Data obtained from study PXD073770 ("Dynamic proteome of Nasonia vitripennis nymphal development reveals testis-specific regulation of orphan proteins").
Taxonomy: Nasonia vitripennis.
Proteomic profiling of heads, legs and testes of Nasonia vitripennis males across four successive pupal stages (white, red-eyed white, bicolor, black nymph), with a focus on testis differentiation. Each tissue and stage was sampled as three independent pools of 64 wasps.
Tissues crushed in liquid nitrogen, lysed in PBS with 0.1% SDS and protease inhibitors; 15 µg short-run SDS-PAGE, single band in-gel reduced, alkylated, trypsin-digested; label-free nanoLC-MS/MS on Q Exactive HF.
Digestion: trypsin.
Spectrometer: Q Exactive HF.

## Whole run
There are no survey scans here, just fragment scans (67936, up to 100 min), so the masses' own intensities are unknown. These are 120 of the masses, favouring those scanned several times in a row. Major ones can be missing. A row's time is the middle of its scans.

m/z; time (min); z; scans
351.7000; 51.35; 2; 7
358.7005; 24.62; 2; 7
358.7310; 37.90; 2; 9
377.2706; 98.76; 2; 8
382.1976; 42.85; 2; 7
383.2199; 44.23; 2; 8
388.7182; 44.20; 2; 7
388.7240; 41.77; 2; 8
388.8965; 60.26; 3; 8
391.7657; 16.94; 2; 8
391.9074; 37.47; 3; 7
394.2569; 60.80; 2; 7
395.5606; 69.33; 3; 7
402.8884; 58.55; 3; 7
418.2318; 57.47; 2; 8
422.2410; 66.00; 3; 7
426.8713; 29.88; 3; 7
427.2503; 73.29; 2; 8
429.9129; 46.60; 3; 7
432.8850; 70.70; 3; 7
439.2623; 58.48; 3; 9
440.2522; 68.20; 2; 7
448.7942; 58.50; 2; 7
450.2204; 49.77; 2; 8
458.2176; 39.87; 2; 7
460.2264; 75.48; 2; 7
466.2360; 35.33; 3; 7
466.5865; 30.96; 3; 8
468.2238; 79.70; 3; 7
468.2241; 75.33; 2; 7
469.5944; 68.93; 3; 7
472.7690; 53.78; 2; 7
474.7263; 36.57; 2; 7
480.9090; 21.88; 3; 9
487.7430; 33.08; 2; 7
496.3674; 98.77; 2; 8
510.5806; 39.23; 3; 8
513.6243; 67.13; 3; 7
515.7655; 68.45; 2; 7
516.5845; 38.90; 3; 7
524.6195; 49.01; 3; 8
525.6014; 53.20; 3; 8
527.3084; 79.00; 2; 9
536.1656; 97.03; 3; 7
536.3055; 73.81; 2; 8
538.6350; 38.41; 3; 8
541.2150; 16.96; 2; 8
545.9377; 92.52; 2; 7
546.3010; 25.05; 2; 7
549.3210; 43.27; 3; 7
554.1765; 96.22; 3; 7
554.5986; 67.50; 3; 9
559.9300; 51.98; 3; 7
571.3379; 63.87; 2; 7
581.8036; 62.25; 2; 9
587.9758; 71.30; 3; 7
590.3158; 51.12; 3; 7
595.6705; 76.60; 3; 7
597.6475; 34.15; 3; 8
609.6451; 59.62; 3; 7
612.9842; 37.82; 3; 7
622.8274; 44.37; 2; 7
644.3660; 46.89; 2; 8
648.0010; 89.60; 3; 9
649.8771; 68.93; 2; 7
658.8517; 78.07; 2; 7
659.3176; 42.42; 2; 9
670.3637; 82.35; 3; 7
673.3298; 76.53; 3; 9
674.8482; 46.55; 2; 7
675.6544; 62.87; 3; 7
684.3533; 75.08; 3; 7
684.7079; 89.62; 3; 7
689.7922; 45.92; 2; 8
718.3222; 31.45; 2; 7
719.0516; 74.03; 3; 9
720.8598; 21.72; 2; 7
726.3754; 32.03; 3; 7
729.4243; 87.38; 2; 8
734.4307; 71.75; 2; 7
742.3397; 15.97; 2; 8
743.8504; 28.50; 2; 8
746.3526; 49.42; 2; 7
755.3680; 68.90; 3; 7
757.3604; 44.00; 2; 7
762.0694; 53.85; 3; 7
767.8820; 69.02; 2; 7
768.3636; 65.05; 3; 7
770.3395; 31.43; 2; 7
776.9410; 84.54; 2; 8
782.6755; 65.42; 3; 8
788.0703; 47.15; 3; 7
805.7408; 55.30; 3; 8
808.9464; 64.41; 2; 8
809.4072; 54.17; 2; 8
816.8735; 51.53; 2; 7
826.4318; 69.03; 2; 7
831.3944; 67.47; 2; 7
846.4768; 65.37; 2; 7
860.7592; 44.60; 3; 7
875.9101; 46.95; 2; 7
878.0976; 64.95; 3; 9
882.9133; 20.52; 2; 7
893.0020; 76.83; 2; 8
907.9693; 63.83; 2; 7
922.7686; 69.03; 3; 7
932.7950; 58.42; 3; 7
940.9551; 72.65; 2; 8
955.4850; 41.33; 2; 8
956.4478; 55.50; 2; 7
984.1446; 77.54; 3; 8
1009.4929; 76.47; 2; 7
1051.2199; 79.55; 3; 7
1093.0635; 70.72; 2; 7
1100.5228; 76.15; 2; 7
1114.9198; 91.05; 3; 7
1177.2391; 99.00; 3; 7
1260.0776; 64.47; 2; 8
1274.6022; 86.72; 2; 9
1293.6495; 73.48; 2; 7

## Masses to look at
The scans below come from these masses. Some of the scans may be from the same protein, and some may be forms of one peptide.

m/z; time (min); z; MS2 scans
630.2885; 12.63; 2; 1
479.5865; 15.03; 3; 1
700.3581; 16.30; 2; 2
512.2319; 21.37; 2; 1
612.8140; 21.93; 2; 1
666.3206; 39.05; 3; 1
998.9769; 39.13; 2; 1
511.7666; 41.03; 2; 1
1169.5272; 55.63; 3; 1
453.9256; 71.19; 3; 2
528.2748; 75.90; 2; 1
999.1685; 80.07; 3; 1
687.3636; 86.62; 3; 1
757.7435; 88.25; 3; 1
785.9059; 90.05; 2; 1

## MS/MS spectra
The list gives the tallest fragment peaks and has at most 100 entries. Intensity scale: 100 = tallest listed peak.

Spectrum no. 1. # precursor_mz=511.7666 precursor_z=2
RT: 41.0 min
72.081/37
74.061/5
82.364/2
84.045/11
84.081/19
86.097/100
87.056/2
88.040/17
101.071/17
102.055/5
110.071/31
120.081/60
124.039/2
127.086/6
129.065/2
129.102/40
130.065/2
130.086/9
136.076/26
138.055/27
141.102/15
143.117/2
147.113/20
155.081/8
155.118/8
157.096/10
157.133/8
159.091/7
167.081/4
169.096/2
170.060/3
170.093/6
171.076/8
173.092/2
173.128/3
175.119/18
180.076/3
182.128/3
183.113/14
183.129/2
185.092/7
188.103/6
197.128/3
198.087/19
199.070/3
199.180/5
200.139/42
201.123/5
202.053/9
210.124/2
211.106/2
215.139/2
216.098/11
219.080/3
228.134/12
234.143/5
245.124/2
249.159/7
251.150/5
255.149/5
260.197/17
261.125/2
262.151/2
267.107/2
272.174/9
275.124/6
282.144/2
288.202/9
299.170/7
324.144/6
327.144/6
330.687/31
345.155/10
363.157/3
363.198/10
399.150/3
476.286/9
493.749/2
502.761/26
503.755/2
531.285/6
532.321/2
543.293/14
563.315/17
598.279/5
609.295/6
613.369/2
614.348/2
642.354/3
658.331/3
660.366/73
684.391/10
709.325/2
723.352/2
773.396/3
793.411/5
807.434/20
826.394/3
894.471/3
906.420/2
Fragment matches:
- 74.061: immonium T
- 84.045: immonium Q-NH3
- 86.097: immonium L/I
- 101.071: a(1)
- 120.081: immonium F
- 157.096: int(PS-CO)
- 167.081: int(PS-H2O)
- 173.128: int(SI-CO)
- 175.119: y(1)
- 183.113: int(SI-H2O)
- 185.092: int(PS)
- 188.103: a(2)
- 197.128: int(IT-H2O)
- 198.087: b(2)-H2O
- 199.070: b(2)-NH3
- 201.123: int(SI)
- 215.139: int(IT)
- 216.098: b(2)
- 245.124: y(2)-NH3
- 262.151: y(2)
- 330.687: y(6)(2+)
- 345.155: b(3)-H2O
- 363.198: y(3)
- 476.286: y(4)
- 502.761: prec-H2O(2+)
- 563.315: y(5)
- 642.354: y(6)-H2O
- 660.366: y(6)
- 807.434: y(7)
- 894.471: y(8)
Candidate sequences:
1. QSFPSITSR - confident, 99%
Source protein: AMP deaminase (A0A7M7QWM6)

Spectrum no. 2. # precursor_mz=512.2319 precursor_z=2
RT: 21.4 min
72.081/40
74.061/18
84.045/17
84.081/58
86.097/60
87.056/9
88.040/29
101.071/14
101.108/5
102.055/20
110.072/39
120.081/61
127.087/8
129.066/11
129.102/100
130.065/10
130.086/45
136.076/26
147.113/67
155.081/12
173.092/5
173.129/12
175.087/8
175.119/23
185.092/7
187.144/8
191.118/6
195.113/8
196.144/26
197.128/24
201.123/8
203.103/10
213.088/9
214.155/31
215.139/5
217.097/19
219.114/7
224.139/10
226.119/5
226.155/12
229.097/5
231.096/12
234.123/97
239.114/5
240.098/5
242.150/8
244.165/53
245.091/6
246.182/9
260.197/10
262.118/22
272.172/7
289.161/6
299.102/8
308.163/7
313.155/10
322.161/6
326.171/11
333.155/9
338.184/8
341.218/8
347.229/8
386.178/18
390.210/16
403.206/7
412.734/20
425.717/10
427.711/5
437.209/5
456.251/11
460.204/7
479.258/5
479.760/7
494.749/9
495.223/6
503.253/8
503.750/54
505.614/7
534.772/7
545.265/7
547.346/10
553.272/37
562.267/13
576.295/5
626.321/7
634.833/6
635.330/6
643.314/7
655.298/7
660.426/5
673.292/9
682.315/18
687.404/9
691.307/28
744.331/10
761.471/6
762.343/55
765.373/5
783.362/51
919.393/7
Fragment matches:
- 74.061: immonium T
- 84.045: immonium E-H2O
- 84.081: immonium K-NH3
- 87.056: a(1)
- 101.108: immonium K
- 102.055: immonium E
- 120.081: immonium F
- 129.102: y(1)-H2O
- 130.086: y(1)-NH3
- 147.113: y(1)
- 226.155: y(2)-H2O
- 234.123: a(2)
- 244.165: y(2)
- 245.091: b(2)-NH3
- 262.118: b(2)
- 333.155: b(3)
- 562.267: y(5)
- 673.292: y(6)-H2O
- 691.307: y(6)
- 744.331: y(7)-H2O
- 762.343: y(7)
Candidate sequences:
1. NFAEC[Carbamidomethyl]GTPK - confident, 99%
Source protein: Sister chromatid cohesion protein PDS5 homolog B (A0A7M7PYP8)
Apparently also in the isolation window: RNDKEQTLTVTVK (3+), giving y(2) 246.182, y(3) 347.229, b(3) 386.178, y(5) 547.346, b(5) 643.314, y(6) 660.426, y(7) 761.471

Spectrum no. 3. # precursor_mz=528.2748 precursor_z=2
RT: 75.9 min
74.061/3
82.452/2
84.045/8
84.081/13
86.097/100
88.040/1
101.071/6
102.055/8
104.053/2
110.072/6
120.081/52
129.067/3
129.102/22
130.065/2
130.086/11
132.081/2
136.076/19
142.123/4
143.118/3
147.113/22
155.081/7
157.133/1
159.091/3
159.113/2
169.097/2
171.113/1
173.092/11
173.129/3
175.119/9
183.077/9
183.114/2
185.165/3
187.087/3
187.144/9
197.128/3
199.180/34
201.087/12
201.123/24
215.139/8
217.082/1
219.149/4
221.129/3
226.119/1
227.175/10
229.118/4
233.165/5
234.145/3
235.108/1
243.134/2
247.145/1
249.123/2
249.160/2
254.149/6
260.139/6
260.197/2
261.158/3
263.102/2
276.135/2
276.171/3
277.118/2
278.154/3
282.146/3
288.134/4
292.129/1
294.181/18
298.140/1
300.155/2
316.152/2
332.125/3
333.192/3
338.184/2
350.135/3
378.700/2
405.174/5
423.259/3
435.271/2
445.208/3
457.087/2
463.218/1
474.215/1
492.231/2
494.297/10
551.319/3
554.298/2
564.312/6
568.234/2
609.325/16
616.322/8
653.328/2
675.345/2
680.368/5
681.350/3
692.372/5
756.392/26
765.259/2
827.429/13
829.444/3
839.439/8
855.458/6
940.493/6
Fragment matches:
- 84.045: immonium E-H2O
- 84.081: immonium K-NH3
- 86.097: immonium L/I
- 88.040: immonium D
- 102.055: a(1)
- 120.081: immonium F
- 129.102: y(1)-H2O
- 130.086: y(1)-NH3
- 143.118: int(AV-CO)
- 147.113: y(1)
- 171.113: int(AV)
- 173.092: a(2)
- 173.129: int(SI-CO)
- 183.077: b(2)-H2O
- 183.114: int(SI-H2O)
- 201.087: b(2)
- 201.123: int(SI)
- 219.149: int(VF-CO)
- 233.165: int(IF-CO)
- 235.108: int(FD-CO)
- 247.145: int(VF)
- 261.158: int(IF)
- 263.102: int(FD)
- 276.171: y(2)-H2O
- 282.146: b(3)-H2O
- 294.181: y(2)
- 298.140: int(DSI-H2O)
- 300.155: b(3)
- 316.152: int(DSI)
- 332.125: int(FDS-H2O)
- 350.135: int(FDS)
- 378.700: y(6)(2+)
- 463.218: int(FDSI)
- 494.297: y(4)
- 609.325: y(5)
- 756.392: y(6)
- 855.458: y(7)
Candidate sequences:
1. EAVFDSIFK - confident, 99%
Source protein: Tryptophan 2,3-dioxygenase (A0A7M7G168)

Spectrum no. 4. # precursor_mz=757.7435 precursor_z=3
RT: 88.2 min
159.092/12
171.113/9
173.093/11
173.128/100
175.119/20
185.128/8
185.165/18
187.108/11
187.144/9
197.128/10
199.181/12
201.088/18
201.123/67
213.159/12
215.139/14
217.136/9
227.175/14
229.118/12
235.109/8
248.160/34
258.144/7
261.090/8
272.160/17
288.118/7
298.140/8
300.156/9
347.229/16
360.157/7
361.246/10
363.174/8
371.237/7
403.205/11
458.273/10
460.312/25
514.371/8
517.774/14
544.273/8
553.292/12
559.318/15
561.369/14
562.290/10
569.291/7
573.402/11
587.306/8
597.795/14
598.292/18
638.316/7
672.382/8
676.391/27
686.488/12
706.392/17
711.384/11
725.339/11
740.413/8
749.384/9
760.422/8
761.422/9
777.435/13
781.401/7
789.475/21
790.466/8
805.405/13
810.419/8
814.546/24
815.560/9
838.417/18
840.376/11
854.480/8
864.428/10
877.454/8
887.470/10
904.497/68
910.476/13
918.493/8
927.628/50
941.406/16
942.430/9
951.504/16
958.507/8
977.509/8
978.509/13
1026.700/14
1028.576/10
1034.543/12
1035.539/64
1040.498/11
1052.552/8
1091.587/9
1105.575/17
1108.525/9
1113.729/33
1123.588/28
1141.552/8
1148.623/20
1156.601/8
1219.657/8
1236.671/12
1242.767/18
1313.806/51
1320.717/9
Fragment matches:
- 235.109: b(2)
- 248.160: y(2)
- 360.157: int(LMD)
- 361.246: y(3)
- 363.174: b(6)(2+)
- 517.774: b(9)-H2O(2+)
- 553.292: b(10)-H2O(2+)
- 561.369: y(5)
- 562.290: b(10)(2+)
- 676.391: y(6)
- 725.339: b(6)
- 789.475: y(7)
- 838.417: b(7)
- 887.470: y(8)-NH3
- 904.497: y(8)
- 951.504: b(8)
- 1034.543: b(9)-H2O
- 1035.539: y(9)
- 1052.552: b(9)
- 1105.575: b(10)-H2O
- 1123.588: b(10)
- 1148.623: y(10)
- 1219.657: y(11)
- 1236.671: b(11)
- 1320.717: y(12)
Candidate sequences:
1. FSQPHQILTALMDIDSLITK - confident, 99%
Source protein: Tryptophan 2,3-dioxygenase (A0A7M7G168)
Apparently also in the isolation window: TVAESVLQLILVTK (2+), giving b(2) 201.123, b(3) 272.160, y(3) 347.229, y(4) 460.312, b(6) 587.306, y(8) 927.628, y(10) 1113.729, y(11) 1242.767, y(12) 1313.806

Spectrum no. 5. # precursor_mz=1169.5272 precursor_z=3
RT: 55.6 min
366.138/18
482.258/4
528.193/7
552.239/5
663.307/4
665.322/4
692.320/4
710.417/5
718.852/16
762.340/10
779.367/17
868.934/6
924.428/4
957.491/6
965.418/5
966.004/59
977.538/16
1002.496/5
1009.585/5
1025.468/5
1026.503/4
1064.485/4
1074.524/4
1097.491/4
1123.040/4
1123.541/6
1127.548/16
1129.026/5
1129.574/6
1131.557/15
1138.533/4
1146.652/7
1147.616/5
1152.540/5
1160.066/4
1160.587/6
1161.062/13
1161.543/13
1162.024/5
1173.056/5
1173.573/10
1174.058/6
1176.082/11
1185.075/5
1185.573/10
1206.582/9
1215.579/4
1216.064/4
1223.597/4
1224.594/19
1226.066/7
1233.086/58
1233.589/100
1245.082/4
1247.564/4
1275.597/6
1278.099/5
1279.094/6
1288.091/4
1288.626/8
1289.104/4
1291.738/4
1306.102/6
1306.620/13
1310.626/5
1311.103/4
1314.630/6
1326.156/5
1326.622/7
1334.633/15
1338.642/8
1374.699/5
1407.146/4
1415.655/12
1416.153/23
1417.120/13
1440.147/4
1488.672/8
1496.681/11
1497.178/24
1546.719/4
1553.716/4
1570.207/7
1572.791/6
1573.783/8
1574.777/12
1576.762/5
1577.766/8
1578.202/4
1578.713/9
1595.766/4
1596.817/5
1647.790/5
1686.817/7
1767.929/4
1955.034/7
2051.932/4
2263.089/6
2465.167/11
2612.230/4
Fragment matches: -
Candidate sequences: no confident match

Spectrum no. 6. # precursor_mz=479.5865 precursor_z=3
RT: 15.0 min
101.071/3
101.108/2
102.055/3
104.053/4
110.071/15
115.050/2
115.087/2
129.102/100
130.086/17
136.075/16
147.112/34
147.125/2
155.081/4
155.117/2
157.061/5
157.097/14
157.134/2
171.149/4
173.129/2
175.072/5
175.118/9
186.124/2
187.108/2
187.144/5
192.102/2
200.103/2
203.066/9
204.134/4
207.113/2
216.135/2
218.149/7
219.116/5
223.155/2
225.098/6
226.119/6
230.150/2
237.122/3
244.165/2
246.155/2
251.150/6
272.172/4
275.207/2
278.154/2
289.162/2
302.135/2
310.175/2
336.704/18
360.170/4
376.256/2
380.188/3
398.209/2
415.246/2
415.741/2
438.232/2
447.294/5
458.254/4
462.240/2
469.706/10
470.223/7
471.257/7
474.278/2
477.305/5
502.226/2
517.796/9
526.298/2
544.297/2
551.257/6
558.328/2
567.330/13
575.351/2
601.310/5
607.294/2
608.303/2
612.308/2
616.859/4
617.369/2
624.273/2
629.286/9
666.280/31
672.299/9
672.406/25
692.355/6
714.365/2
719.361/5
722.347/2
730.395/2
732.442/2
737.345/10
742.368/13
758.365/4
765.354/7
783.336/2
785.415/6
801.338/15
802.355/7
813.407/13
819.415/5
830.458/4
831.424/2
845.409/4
Fragment matches:
- 101.071: immonium Q
- 101.108: immonium K
- 110.071: immonium H
- 129.102: y(1)-H2O
- 130.086: y(1)-NH3
- 147.112: y(1)
- 223.155: a(2)
- 251.150: b(2)
- 275.207: y(2)
- 336.704: y(6)(2+)
- 376.256: y(3)
- 447.294: y(4)
- 526.298: int(PQATK)
- 551.257: b(5)
- 558.328: y(5)-NH3
- 575.351: y(5)
- 666.280: b(6)
- 672.406: y(6)
- 765.354: b(7)
Candidate sequences:
1. HLNDADVPQATKK - confident, 99%
Source protein: Sister chromatid cohesion protein PDS5 homolog B (A0A7M7PYP8)

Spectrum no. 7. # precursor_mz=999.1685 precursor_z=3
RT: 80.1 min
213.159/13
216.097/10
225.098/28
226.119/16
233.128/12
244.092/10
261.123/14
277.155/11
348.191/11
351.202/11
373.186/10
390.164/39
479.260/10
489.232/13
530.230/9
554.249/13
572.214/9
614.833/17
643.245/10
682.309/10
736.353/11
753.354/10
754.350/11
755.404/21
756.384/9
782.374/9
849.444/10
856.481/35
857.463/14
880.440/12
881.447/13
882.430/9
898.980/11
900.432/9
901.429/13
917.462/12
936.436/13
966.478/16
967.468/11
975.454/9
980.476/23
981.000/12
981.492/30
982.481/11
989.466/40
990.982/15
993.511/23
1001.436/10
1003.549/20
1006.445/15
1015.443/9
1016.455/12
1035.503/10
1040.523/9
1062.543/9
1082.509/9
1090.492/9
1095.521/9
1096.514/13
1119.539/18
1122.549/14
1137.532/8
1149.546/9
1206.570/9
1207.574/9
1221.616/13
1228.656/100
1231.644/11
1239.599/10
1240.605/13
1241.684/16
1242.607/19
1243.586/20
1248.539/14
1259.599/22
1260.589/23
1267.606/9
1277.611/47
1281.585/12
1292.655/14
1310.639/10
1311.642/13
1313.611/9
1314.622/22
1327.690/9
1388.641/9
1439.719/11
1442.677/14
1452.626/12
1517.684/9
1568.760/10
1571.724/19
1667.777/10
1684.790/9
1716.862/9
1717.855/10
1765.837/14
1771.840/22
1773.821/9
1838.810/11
Fragment matches:
- 373.186: b(7)-H2O(2+)
- 390.164: int(PYE)
- 489.232: int(PYEV)
- 614.833: y(10)(2+)
- 856.481: y(7)
- 1003.549: y(8)
- 1006.445: b(9)
- 1119.539: b(10)
- 1206.570: b(11)
- 1207.574: b(11) 13C
- 1228.656: y(10)
- 1259.599: b(12)-H2O
- 1260.589: b(12)-NH3
- 1277.611: b(12)
- 1439.719: y(12)-NH3
- 1716.862: y(14)
- 1717.855: y(14) 13C
- 1765.837: b(16)
Candidate sequences:
1. HTPQELGNEISAPYEVPQFPIEQIEK as its M+2 isotope - fairly confident, 90%
Source protein: AMP deaminase (A0A7M7QWM6)

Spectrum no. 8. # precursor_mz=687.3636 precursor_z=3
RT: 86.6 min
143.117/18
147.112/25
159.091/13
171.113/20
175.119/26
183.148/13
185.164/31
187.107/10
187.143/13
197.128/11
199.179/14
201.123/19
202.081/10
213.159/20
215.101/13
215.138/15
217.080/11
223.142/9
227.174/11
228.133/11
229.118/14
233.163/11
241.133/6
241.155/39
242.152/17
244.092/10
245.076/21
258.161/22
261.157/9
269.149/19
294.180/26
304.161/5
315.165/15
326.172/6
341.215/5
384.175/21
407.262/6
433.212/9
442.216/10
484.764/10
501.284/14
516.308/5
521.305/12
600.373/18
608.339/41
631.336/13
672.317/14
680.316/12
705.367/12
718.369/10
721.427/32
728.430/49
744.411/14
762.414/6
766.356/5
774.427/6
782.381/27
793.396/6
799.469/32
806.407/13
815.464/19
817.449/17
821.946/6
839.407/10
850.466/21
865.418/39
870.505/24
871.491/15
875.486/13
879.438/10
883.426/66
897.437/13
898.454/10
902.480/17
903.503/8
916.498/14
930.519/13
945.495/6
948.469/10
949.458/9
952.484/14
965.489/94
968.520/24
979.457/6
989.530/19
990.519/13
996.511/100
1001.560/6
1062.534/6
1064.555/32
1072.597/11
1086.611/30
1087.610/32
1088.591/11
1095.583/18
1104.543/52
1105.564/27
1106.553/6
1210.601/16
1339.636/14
Fragment matches:
- 143.117: a(2)
- 147.112: y(1)
- 171.113: b(2)
- 261.157: y(4)(2+)
- 294.180: y(2)
- 315.165: int(LSN)
- 407.262: y(3)
- 433.212: b(7)-H2O(2+)
- 442.216: b(7)(2+)
- 521.305: y(4)
- 608.339: y(5)
- 631.336: y(11)-NH3(2+)
- 718.369: b(12)-NH3(2+)
- 721.427: y(6)
- 782.381: b(6)
- 850.466: y(7)
- 865.418: b(7)-H2O
- 883.426: b(7)
- 945.495: y(15)(2+)
- 948.469: y(8)-NH3
- 965.489: y(8)
- 968.520: a(8)
- 996.511: b(8)
- 1064.555: y(9)
- 1095.583: b(9)
- 1210.601: b(10)
- 1339.636: b(11)
Candidate sequences:
1. VAYRYETLVDELSNIFK - confident, 99%
Source protein: AMP deaminase (A0A7M7QWM6)

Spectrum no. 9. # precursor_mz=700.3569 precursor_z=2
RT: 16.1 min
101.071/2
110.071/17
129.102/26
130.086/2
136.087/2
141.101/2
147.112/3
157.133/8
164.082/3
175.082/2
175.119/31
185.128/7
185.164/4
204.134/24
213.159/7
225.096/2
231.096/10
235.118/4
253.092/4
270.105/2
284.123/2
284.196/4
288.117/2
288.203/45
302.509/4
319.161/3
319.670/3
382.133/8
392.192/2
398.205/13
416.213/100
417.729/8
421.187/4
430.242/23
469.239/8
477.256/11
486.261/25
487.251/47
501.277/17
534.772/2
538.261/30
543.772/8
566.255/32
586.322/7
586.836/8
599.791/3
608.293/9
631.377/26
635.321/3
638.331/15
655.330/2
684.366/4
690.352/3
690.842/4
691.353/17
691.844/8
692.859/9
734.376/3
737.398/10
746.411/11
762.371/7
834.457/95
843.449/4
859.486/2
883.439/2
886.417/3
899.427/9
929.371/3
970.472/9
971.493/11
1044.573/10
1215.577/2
Fragment matches:
- 110.071: immonium H
- 157.133: a(2)
- 175.119: y(1)
- 185.128: b(2)
- 225.096: int(DH-CO)
- 235.118: int(HP)
- 253.092: int(DH)
- 319.670: y(6)(2+)
- 382.133: int(EDH)
- 417.729: y(8)(2+)
- 430.242: y(4)
- 477.256: y(9)-H2O(2+)
- 486.261: y(9)(2+)
- 501.277: y(5)
- 534.772: y(10)-H2O(2+)
- 538.261: a(5)
- 543.772: y(10)(2+)
- 566.255: b(5)
- 599.791: y(11)-NH3(2+)
- 608.293: y(11)(2+)
- 638.331: y(6)
- 691.353: prec-H2O(2+)
- 691.844: prec-NH3(2+)
- 734.376: a(7)
- 737.398: y(7)
- 762.371: b(7)
- 834.457: y(8)
- 899.427: b(8)
- 970.472: b(9)
- 971.493: y(9)
- 1215.577: y(11)
Candidate sequences:
1. AIEDHPVHAPASR - confident, 99%
Source protein: AMP deaminase (A0A7M7QWM6)

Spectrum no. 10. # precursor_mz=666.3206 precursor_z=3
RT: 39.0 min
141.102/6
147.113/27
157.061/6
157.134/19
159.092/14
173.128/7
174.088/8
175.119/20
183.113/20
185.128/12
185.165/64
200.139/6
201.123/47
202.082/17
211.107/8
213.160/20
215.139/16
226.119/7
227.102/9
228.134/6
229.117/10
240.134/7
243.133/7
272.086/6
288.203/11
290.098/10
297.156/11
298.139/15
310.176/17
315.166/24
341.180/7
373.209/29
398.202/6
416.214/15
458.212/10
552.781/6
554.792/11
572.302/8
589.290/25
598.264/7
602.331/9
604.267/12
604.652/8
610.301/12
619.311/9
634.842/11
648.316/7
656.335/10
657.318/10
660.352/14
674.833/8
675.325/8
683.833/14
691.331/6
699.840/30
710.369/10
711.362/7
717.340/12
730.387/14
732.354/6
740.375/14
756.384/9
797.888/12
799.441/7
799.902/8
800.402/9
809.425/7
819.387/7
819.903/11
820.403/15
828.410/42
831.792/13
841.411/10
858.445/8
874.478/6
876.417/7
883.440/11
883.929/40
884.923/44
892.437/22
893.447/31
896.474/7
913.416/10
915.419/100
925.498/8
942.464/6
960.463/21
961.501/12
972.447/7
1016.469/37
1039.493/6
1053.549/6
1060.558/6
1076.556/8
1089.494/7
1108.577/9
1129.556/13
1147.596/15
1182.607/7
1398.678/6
Fragment matches:
- 175.119: y(1)
- 201.123: a(2)
- 211.107: b(2)-H2O
- 229.117: b(2)
- 272.086: int(SSD-H2O)
- 288.203: y(2)
- 290.098: int(SSD)
- 298.139: b(3)-H2O
- 554.792: y(9)(2+)
- 602.331: y(5)
- 610.301: y(10)-H2O(2+)
- 619.311: y(10)(2+)
- 674.833: y(11)-H2O(2+)
- 675.325: y(11)-NH3(2+)
- 683.833: y(11)(2+)
- 730.387: y(6)
- 740.375: y(12)(2+)
- 797.888: y(13)(2+)
- 841.411: y(14)(2+)
- 876.417: y(7)-NH3
- 884.923: y(15)(2+)
- 893.447: y(7)
- 1108.577: y(9)
Candidate sequences:
1. EVSSDLEESKYQNAELR - confident, 99%
Source protein: AMP deaminase (A0A7M7QWM6)

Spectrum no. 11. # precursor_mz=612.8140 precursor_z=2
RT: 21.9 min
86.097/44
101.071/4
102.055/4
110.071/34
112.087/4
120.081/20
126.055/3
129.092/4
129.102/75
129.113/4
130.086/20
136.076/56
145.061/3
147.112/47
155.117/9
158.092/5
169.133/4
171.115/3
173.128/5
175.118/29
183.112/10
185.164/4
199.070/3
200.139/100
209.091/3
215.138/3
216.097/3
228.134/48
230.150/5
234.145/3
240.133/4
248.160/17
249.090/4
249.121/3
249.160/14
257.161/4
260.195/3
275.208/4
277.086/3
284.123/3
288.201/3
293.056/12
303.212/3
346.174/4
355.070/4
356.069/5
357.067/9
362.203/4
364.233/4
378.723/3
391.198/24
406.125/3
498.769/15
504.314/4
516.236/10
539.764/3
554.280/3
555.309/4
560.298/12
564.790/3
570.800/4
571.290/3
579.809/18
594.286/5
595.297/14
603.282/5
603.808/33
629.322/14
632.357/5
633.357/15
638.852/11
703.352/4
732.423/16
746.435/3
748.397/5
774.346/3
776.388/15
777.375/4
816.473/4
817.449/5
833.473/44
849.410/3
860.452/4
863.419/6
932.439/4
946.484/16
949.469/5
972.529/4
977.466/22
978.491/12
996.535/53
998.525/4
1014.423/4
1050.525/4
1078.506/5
Fragment matches:
- 86.097: immonium L/I
- 102.055: immonium E
- 112.087: immonium R-NH3
- 120.081: immonium F
- 129.102: y(1)-H2O
- 129.113: a(1)
- 130.086: y(1)-NH3
- 147.112: y(1)
- 230.150: y(2)-H2O
- 248.160: y(2)
- 362.203: y(3)
- 516.236: b(4)
- 539.764: b(9)(2+)
- 603.808: prec-H2O(2+)
- 629.322: b(5)
- 748.397: a(6)
- 776.388: b(6)
- 863.419: b(7)
- 949.469: y(8)-H2O
- 977.466: b(8)
- 1050.525: y(9)-H2O
- 1078.506: b(9)
Candidate sequences:
1. RTEEIFSNTK - confident, 99%
Source protein: Sister chromatid cohesion protein PDS5 homolog B (A0A7M7PYP8)

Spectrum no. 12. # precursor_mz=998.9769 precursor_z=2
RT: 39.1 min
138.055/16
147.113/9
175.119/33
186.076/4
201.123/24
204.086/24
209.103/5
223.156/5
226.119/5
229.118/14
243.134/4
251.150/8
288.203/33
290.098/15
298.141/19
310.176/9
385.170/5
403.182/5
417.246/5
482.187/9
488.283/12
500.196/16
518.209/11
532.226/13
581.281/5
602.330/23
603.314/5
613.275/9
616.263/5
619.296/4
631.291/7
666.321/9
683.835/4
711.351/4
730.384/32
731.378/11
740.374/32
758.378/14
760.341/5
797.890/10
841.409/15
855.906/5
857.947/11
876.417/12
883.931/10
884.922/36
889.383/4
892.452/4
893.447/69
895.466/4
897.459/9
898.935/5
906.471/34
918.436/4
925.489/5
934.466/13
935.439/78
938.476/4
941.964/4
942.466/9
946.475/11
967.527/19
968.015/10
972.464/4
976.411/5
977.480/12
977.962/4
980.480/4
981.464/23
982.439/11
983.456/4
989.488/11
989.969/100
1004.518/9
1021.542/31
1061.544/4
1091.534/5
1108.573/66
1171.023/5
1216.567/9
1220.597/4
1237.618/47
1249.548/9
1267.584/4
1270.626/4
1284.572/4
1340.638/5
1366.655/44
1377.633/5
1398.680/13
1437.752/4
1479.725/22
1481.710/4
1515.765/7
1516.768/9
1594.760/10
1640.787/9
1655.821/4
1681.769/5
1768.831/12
The same neutral mass as scan 10, in a different charge state and at about the same time. The peaks in common include scan 10's y(6), y(7), y(9), y(11)(2+), y(12)(2+), y(13)(2+), y(14)(2+) and y(15)(2+).
Fragment matches:
- 175.119: y(1)
- 201.123: a(2)
- 229.118: b(2)
- 243.134: int(LE)
- 288.203: y(2)
- 290.098: int(SSD)
- 298.141: b(3)-H2O
- 385.170: b(4)-H2O
- 403.182: b(4)
- 417.246: y(3)
- 488.283: y(4)
- 500.196: b(5)-H2O
- 518.209: b(5)
- 602.330: y(5)
- 631.291: b(6)
- 683.835: y(11)(2+)
- 730.384: y(6)
- 731.378: y(12)-H2O(2+)
- 740.374: y(12)(2+)
- 760.341: b(7)
- 797.890: y(13)(2+)
- 841.409: y(14)(2+)
- 876.417: y(7)-NH3
- 884.922: y(15)(2+)
- 889.383: b(8)
- 893.447: y(7)
- 976.411: b(9)
- 989.969: prec-H2O(2+)
- 1004.518: y(8)-NH3
- 1021.542: y(8)
- 1108.573: y(9)
- 1220.597: y(10)-NH3
- 1237.618: y(10)
- 1249.548: b(11)-H2O
- 1366.655: y(11)
- 1594.760: y(13)
- 1768.831: y(15)
Candidate sequences:
1. EVSSDLEESKYQNAELR - confident, 99%
Source protein: AMP deaminase (A0A7M7QWM6)

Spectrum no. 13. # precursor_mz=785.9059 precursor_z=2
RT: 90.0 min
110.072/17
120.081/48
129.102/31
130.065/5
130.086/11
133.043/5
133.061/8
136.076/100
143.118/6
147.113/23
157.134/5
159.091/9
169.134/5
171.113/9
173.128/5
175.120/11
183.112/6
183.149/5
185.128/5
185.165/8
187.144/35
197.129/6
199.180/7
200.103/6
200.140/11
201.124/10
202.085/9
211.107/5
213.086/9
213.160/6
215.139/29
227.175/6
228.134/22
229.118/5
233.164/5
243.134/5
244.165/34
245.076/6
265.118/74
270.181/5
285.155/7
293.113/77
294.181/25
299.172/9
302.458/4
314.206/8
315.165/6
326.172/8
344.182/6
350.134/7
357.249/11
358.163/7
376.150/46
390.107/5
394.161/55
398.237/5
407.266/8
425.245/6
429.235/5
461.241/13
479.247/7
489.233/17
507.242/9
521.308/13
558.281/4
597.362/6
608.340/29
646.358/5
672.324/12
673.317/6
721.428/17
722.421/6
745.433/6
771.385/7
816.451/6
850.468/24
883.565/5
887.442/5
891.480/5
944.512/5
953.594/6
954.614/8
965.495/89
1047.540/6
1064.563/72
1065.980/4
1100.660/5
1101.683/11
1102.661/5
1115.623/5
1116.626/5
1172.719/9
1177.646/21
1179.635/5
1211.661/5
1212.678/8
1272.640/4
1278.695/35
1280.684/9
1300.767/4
Compared with scan 8, the neutral mass is about 489.27 Da lighter. Recurring here: that scan's y(2), y(3), y(4), y(5), y(6), y(7), y(8) and y(9). Moved by the same mass: scan 8's b(6) to 293.113 (b(2) here), b(7) to 394.161 (b(3) here), b(8) to 507.242 (b(4) here).
Fragment matches:
- 120.081: immonium F
- 129.102: y(1)-H2O
- 130.086: y(1)-NH3
- 136.076: immonium Y
- 147.113: y(1)
- 173.128: int(LS-CO)
- 183.112: int(LS-H2O)
- 185.165: int(LV-CO)
- 187.144: int(TL-CO)
- 197.129: int(TL-H2O)
- 200.140: int(NI-CO)
- 201.124: int(LS)
- 213.160: int(LV)
- 215.139: int(TL)
- 228.134: int(NI)
- 243.134: int(EL)
- 245.076: int(DE)
- 265.118: a(2)
- 293.113: b(2)
- 294.181: y(2)
- 314.206: int(TLV)
- 315.165: int(LSN)
- 326.172: int(ETL-H2O)
- 344.182: int(ETL)
- 358.163: int(DEL)
- 376.150: b(3)-H2O
- 394.161: b(3)
- 407.266: y(3)
- 429.235: int(TLVD)
- 479.247: a(4)
- 489.233: b(4)-H2O
- 507.242: b(4)
- 521.308: y(4)
- 608.340: y(5)
- 721.428: y(6)
- 850.468: y(7)
- 965.495: y(8)
- 1047.540: y(9)-NH3
- 1064.563: y(9)
- 1177.646: y(10)
- 1278.695: y(11)
Candidate sequences:
1. YETLVDELSNIFK - confident, 99%
Source protein: AMP deaminase (A0A7M7QWM6)

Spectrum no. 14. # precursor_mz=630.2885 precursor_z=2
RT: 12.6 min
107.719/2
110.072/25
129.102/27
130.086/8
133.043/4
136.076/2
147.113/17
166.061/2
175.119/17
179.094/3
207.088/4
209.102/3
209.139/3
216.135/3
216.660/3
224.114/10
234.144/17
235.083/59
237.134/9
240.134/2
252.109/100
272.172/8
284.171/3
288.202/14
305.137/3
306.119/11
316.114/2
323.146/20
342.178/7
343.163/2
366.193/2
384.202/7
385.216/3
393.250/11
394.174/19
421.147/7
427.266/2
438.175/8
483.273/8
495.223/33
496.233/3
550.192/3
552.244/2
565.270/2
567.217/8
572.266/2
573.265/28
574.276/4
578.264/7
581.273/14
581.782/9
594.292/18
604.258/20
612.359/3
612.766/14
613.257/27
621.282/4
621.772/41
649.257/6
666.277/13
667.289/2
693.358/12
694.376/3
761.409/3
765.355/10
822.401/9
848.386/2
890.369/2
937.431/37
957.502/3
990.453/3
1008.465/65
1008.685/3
Fragment matches:
- 110.072: immonium H
- 129.102: y(1)-H2O
- 130.086: y(1)-NH3
- 133.043: immonium C(cam)
- 147.113: y(1)
- 209.102: int(HA)
- 216.135: y(2)-H2O
- 224.114: a(2)
- 234.144: y(2)
- 235.083: b(2)-NH3
- 252.109: b(2)
- 305.137: b(3)-H2O
- 306.119: b(3)-NH3
- 316.114: int(ADE)
- 323.146: b(3)
- 394.174: y(3)
- 421.147: b(4)-NH3
- 438.175: b(4)
- 495.223: y(4)
- 550.192: b(5)-NH3
- 567.217: b(5)
- 573.265: y(10)(2+)
- 594.292: y(5)
- 621.282: prec-H2O(2+)
- 621.772: prec-NH3(2+)
- 649.257: b(6)-NH3
- 666.277: b(6)
- 693.358: y(6)
- 765.355: b(7)
- 822.401: y(7)
- 848.386: b(8)-H2O
- 937.431: y(8)
- 990.453: y(9)-H2O
- 1008.465: y(9)
Candidate sequences:
1. NHADEVVTC[Carbamidomethyl]SK - confident, 99%
Source protein: AMP deaminase (A0A7M7QWM6)

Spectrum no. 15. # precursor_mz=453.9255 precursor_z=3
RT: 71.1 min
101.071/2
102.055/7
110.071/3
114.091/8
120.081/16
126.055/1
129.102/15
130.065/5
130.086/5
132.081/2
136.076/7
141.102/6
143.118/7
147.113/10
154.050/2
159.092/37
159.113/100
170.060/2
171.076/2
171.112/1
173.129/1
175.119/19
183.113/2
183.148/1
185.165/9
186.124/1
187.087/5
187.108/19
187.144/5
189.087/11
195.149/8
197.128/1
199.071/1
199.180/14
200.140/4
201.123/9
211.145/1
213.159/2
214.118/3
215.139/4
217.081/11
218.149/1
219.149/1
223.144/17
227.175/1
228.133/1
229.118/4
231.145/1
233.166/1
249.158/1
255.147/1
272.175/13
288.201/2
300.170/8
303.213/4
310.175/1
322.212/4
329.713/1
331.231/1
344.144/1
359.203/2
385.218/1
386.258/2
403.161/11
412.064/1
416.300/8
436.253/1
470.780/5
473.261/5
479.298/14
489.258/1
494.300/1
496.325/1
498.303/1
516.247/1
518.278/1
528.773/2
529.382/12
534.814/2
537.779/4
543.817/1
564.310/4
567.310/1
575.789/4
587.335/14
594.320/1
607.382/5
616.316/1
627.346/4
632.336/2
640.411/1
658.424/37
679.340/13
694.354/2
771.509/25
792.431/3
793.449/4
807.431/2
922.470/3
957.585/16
Fragment matches:
- 102.055: immonium E
- 159.092: immonium W
- 159.113: a(2)
- 175.119: y(1)
- 187.108: b(2)
- 189.087: int(SE-CO)
- 199.071: int(SE-H2O)
- 199.180: int(II-CO)
- 200.140: y(3)-NH3(2+)
- 217.081: int(SE)
- 227.175: int(II)
- 272.175: int(WI-CO)
- 300.170: int(WI)
- 303.213: y(2)
- 329.713: y(5)(2+)
- 386.258: y(6)(2+)
- 403.161: int(SEW)
- 416.300: y(3)
- 470.780: y(7)-NH3(2+)
- 479.298: y(7)(2+)
- 516.247: int(SEWI)
- 529.382: y(4)
- 534.814: y(8)-H2O(2+)
- 543.817: y(8)(2+)
- 587.335: y(9)(2+)
- 640.411: y(5)-H2O
- 658.424: y(5)
- 771.509: y(6)
- 957.585: y(7)
Candidate sequences:
1. SVSEWIEIIKR - confident, 99%
Source protein: Sister chromatid cohesion protein PDS5 homolog B (A0A7M7PYP8)

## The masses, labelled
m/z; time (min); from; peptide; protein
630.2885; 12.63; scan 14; NHADEVVTC[Carbamidomethyl]SK; AMP deaminase (A0A7M7QWM6)
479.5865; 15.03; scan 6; HLNDADVPQATKK; Sister chromatid cohesion protein PDS5 homolog B (A0A7M7PYP8)
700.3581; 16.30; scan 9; AIEDHPVHAPASR; AMP deaminase (A0A7M7QWM6)
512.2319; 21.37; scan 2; NFAEC[Carbamidomethyl]GTPK; Sister chromatid cohesion protein PDS5 homolog B (A0A7M7PYP8)
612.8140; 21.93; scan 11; RTEEIFSNTK; Sister chromatid cohesion protein PDS5 homolog B (A0A7M7PYP8)
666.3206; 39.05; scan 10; EVSSDLEESKYQNAELR; AMP deaminase (A0A7M7QWM6)
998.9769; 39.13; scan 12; EVSSDLEESKYQNAELR; AMP deaminase (A0A7M7QWM6)
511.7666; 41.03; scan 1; QSFPSITSR; AMP deaminase (A0A7M7QWM6)
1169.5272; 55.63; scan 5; unassigned; -
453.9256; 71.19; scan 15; SVSEWIEIIKR; Sister chromatid cohesion protein PDS5 homolog B (A0A7M7PYP8)
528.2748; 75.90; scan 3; EAVFDSIFK; Tryptophan 2,3-dioxygenase (A0A7M7G168)
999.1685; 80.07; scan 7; HTPQELGNEISAPYEVPQFPIEQIEK as its M+2 isotope; AMP deaminase (A0A7M7QWM6)
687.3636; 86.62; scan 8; VAYRYETLVDELSNIFK; AMP deaminase (A0A7M7QWM6)
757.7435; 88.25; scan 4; FSQPHQILTALMDIDSLITK; Tryptophan 2,3-dioxygenase (A0A7M7G168)
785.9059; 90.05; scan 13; YETLVDELSNIFK; AMP deaminase (A0A7M7QWM6)

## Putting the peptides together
- Scans 1, 7, 8, 9, 10, 12, 13 and 14: 7 peptides of AMP deaminase (A0A7M7QWM6). These scans cover residues 64-89, 179-187, 210-222, 355-365, 440-456 and 756-772 of its 780 residues.
- Scans 2, 6, 11 and 15: 4 peptides of Sister chromatid cohesion protein PDS5 homolog B (A0A7M7PYP8). These scans cover residues 412-424, 498-508, 709-717 and 1109-1118 of its 1215 residues.
- Scans 3 and 4: 2 peptides of Tryptophan 2,3-dioxygenase (A0A7M7G168). These scans cover residues 265-273 and 308-327 of its 444 residues.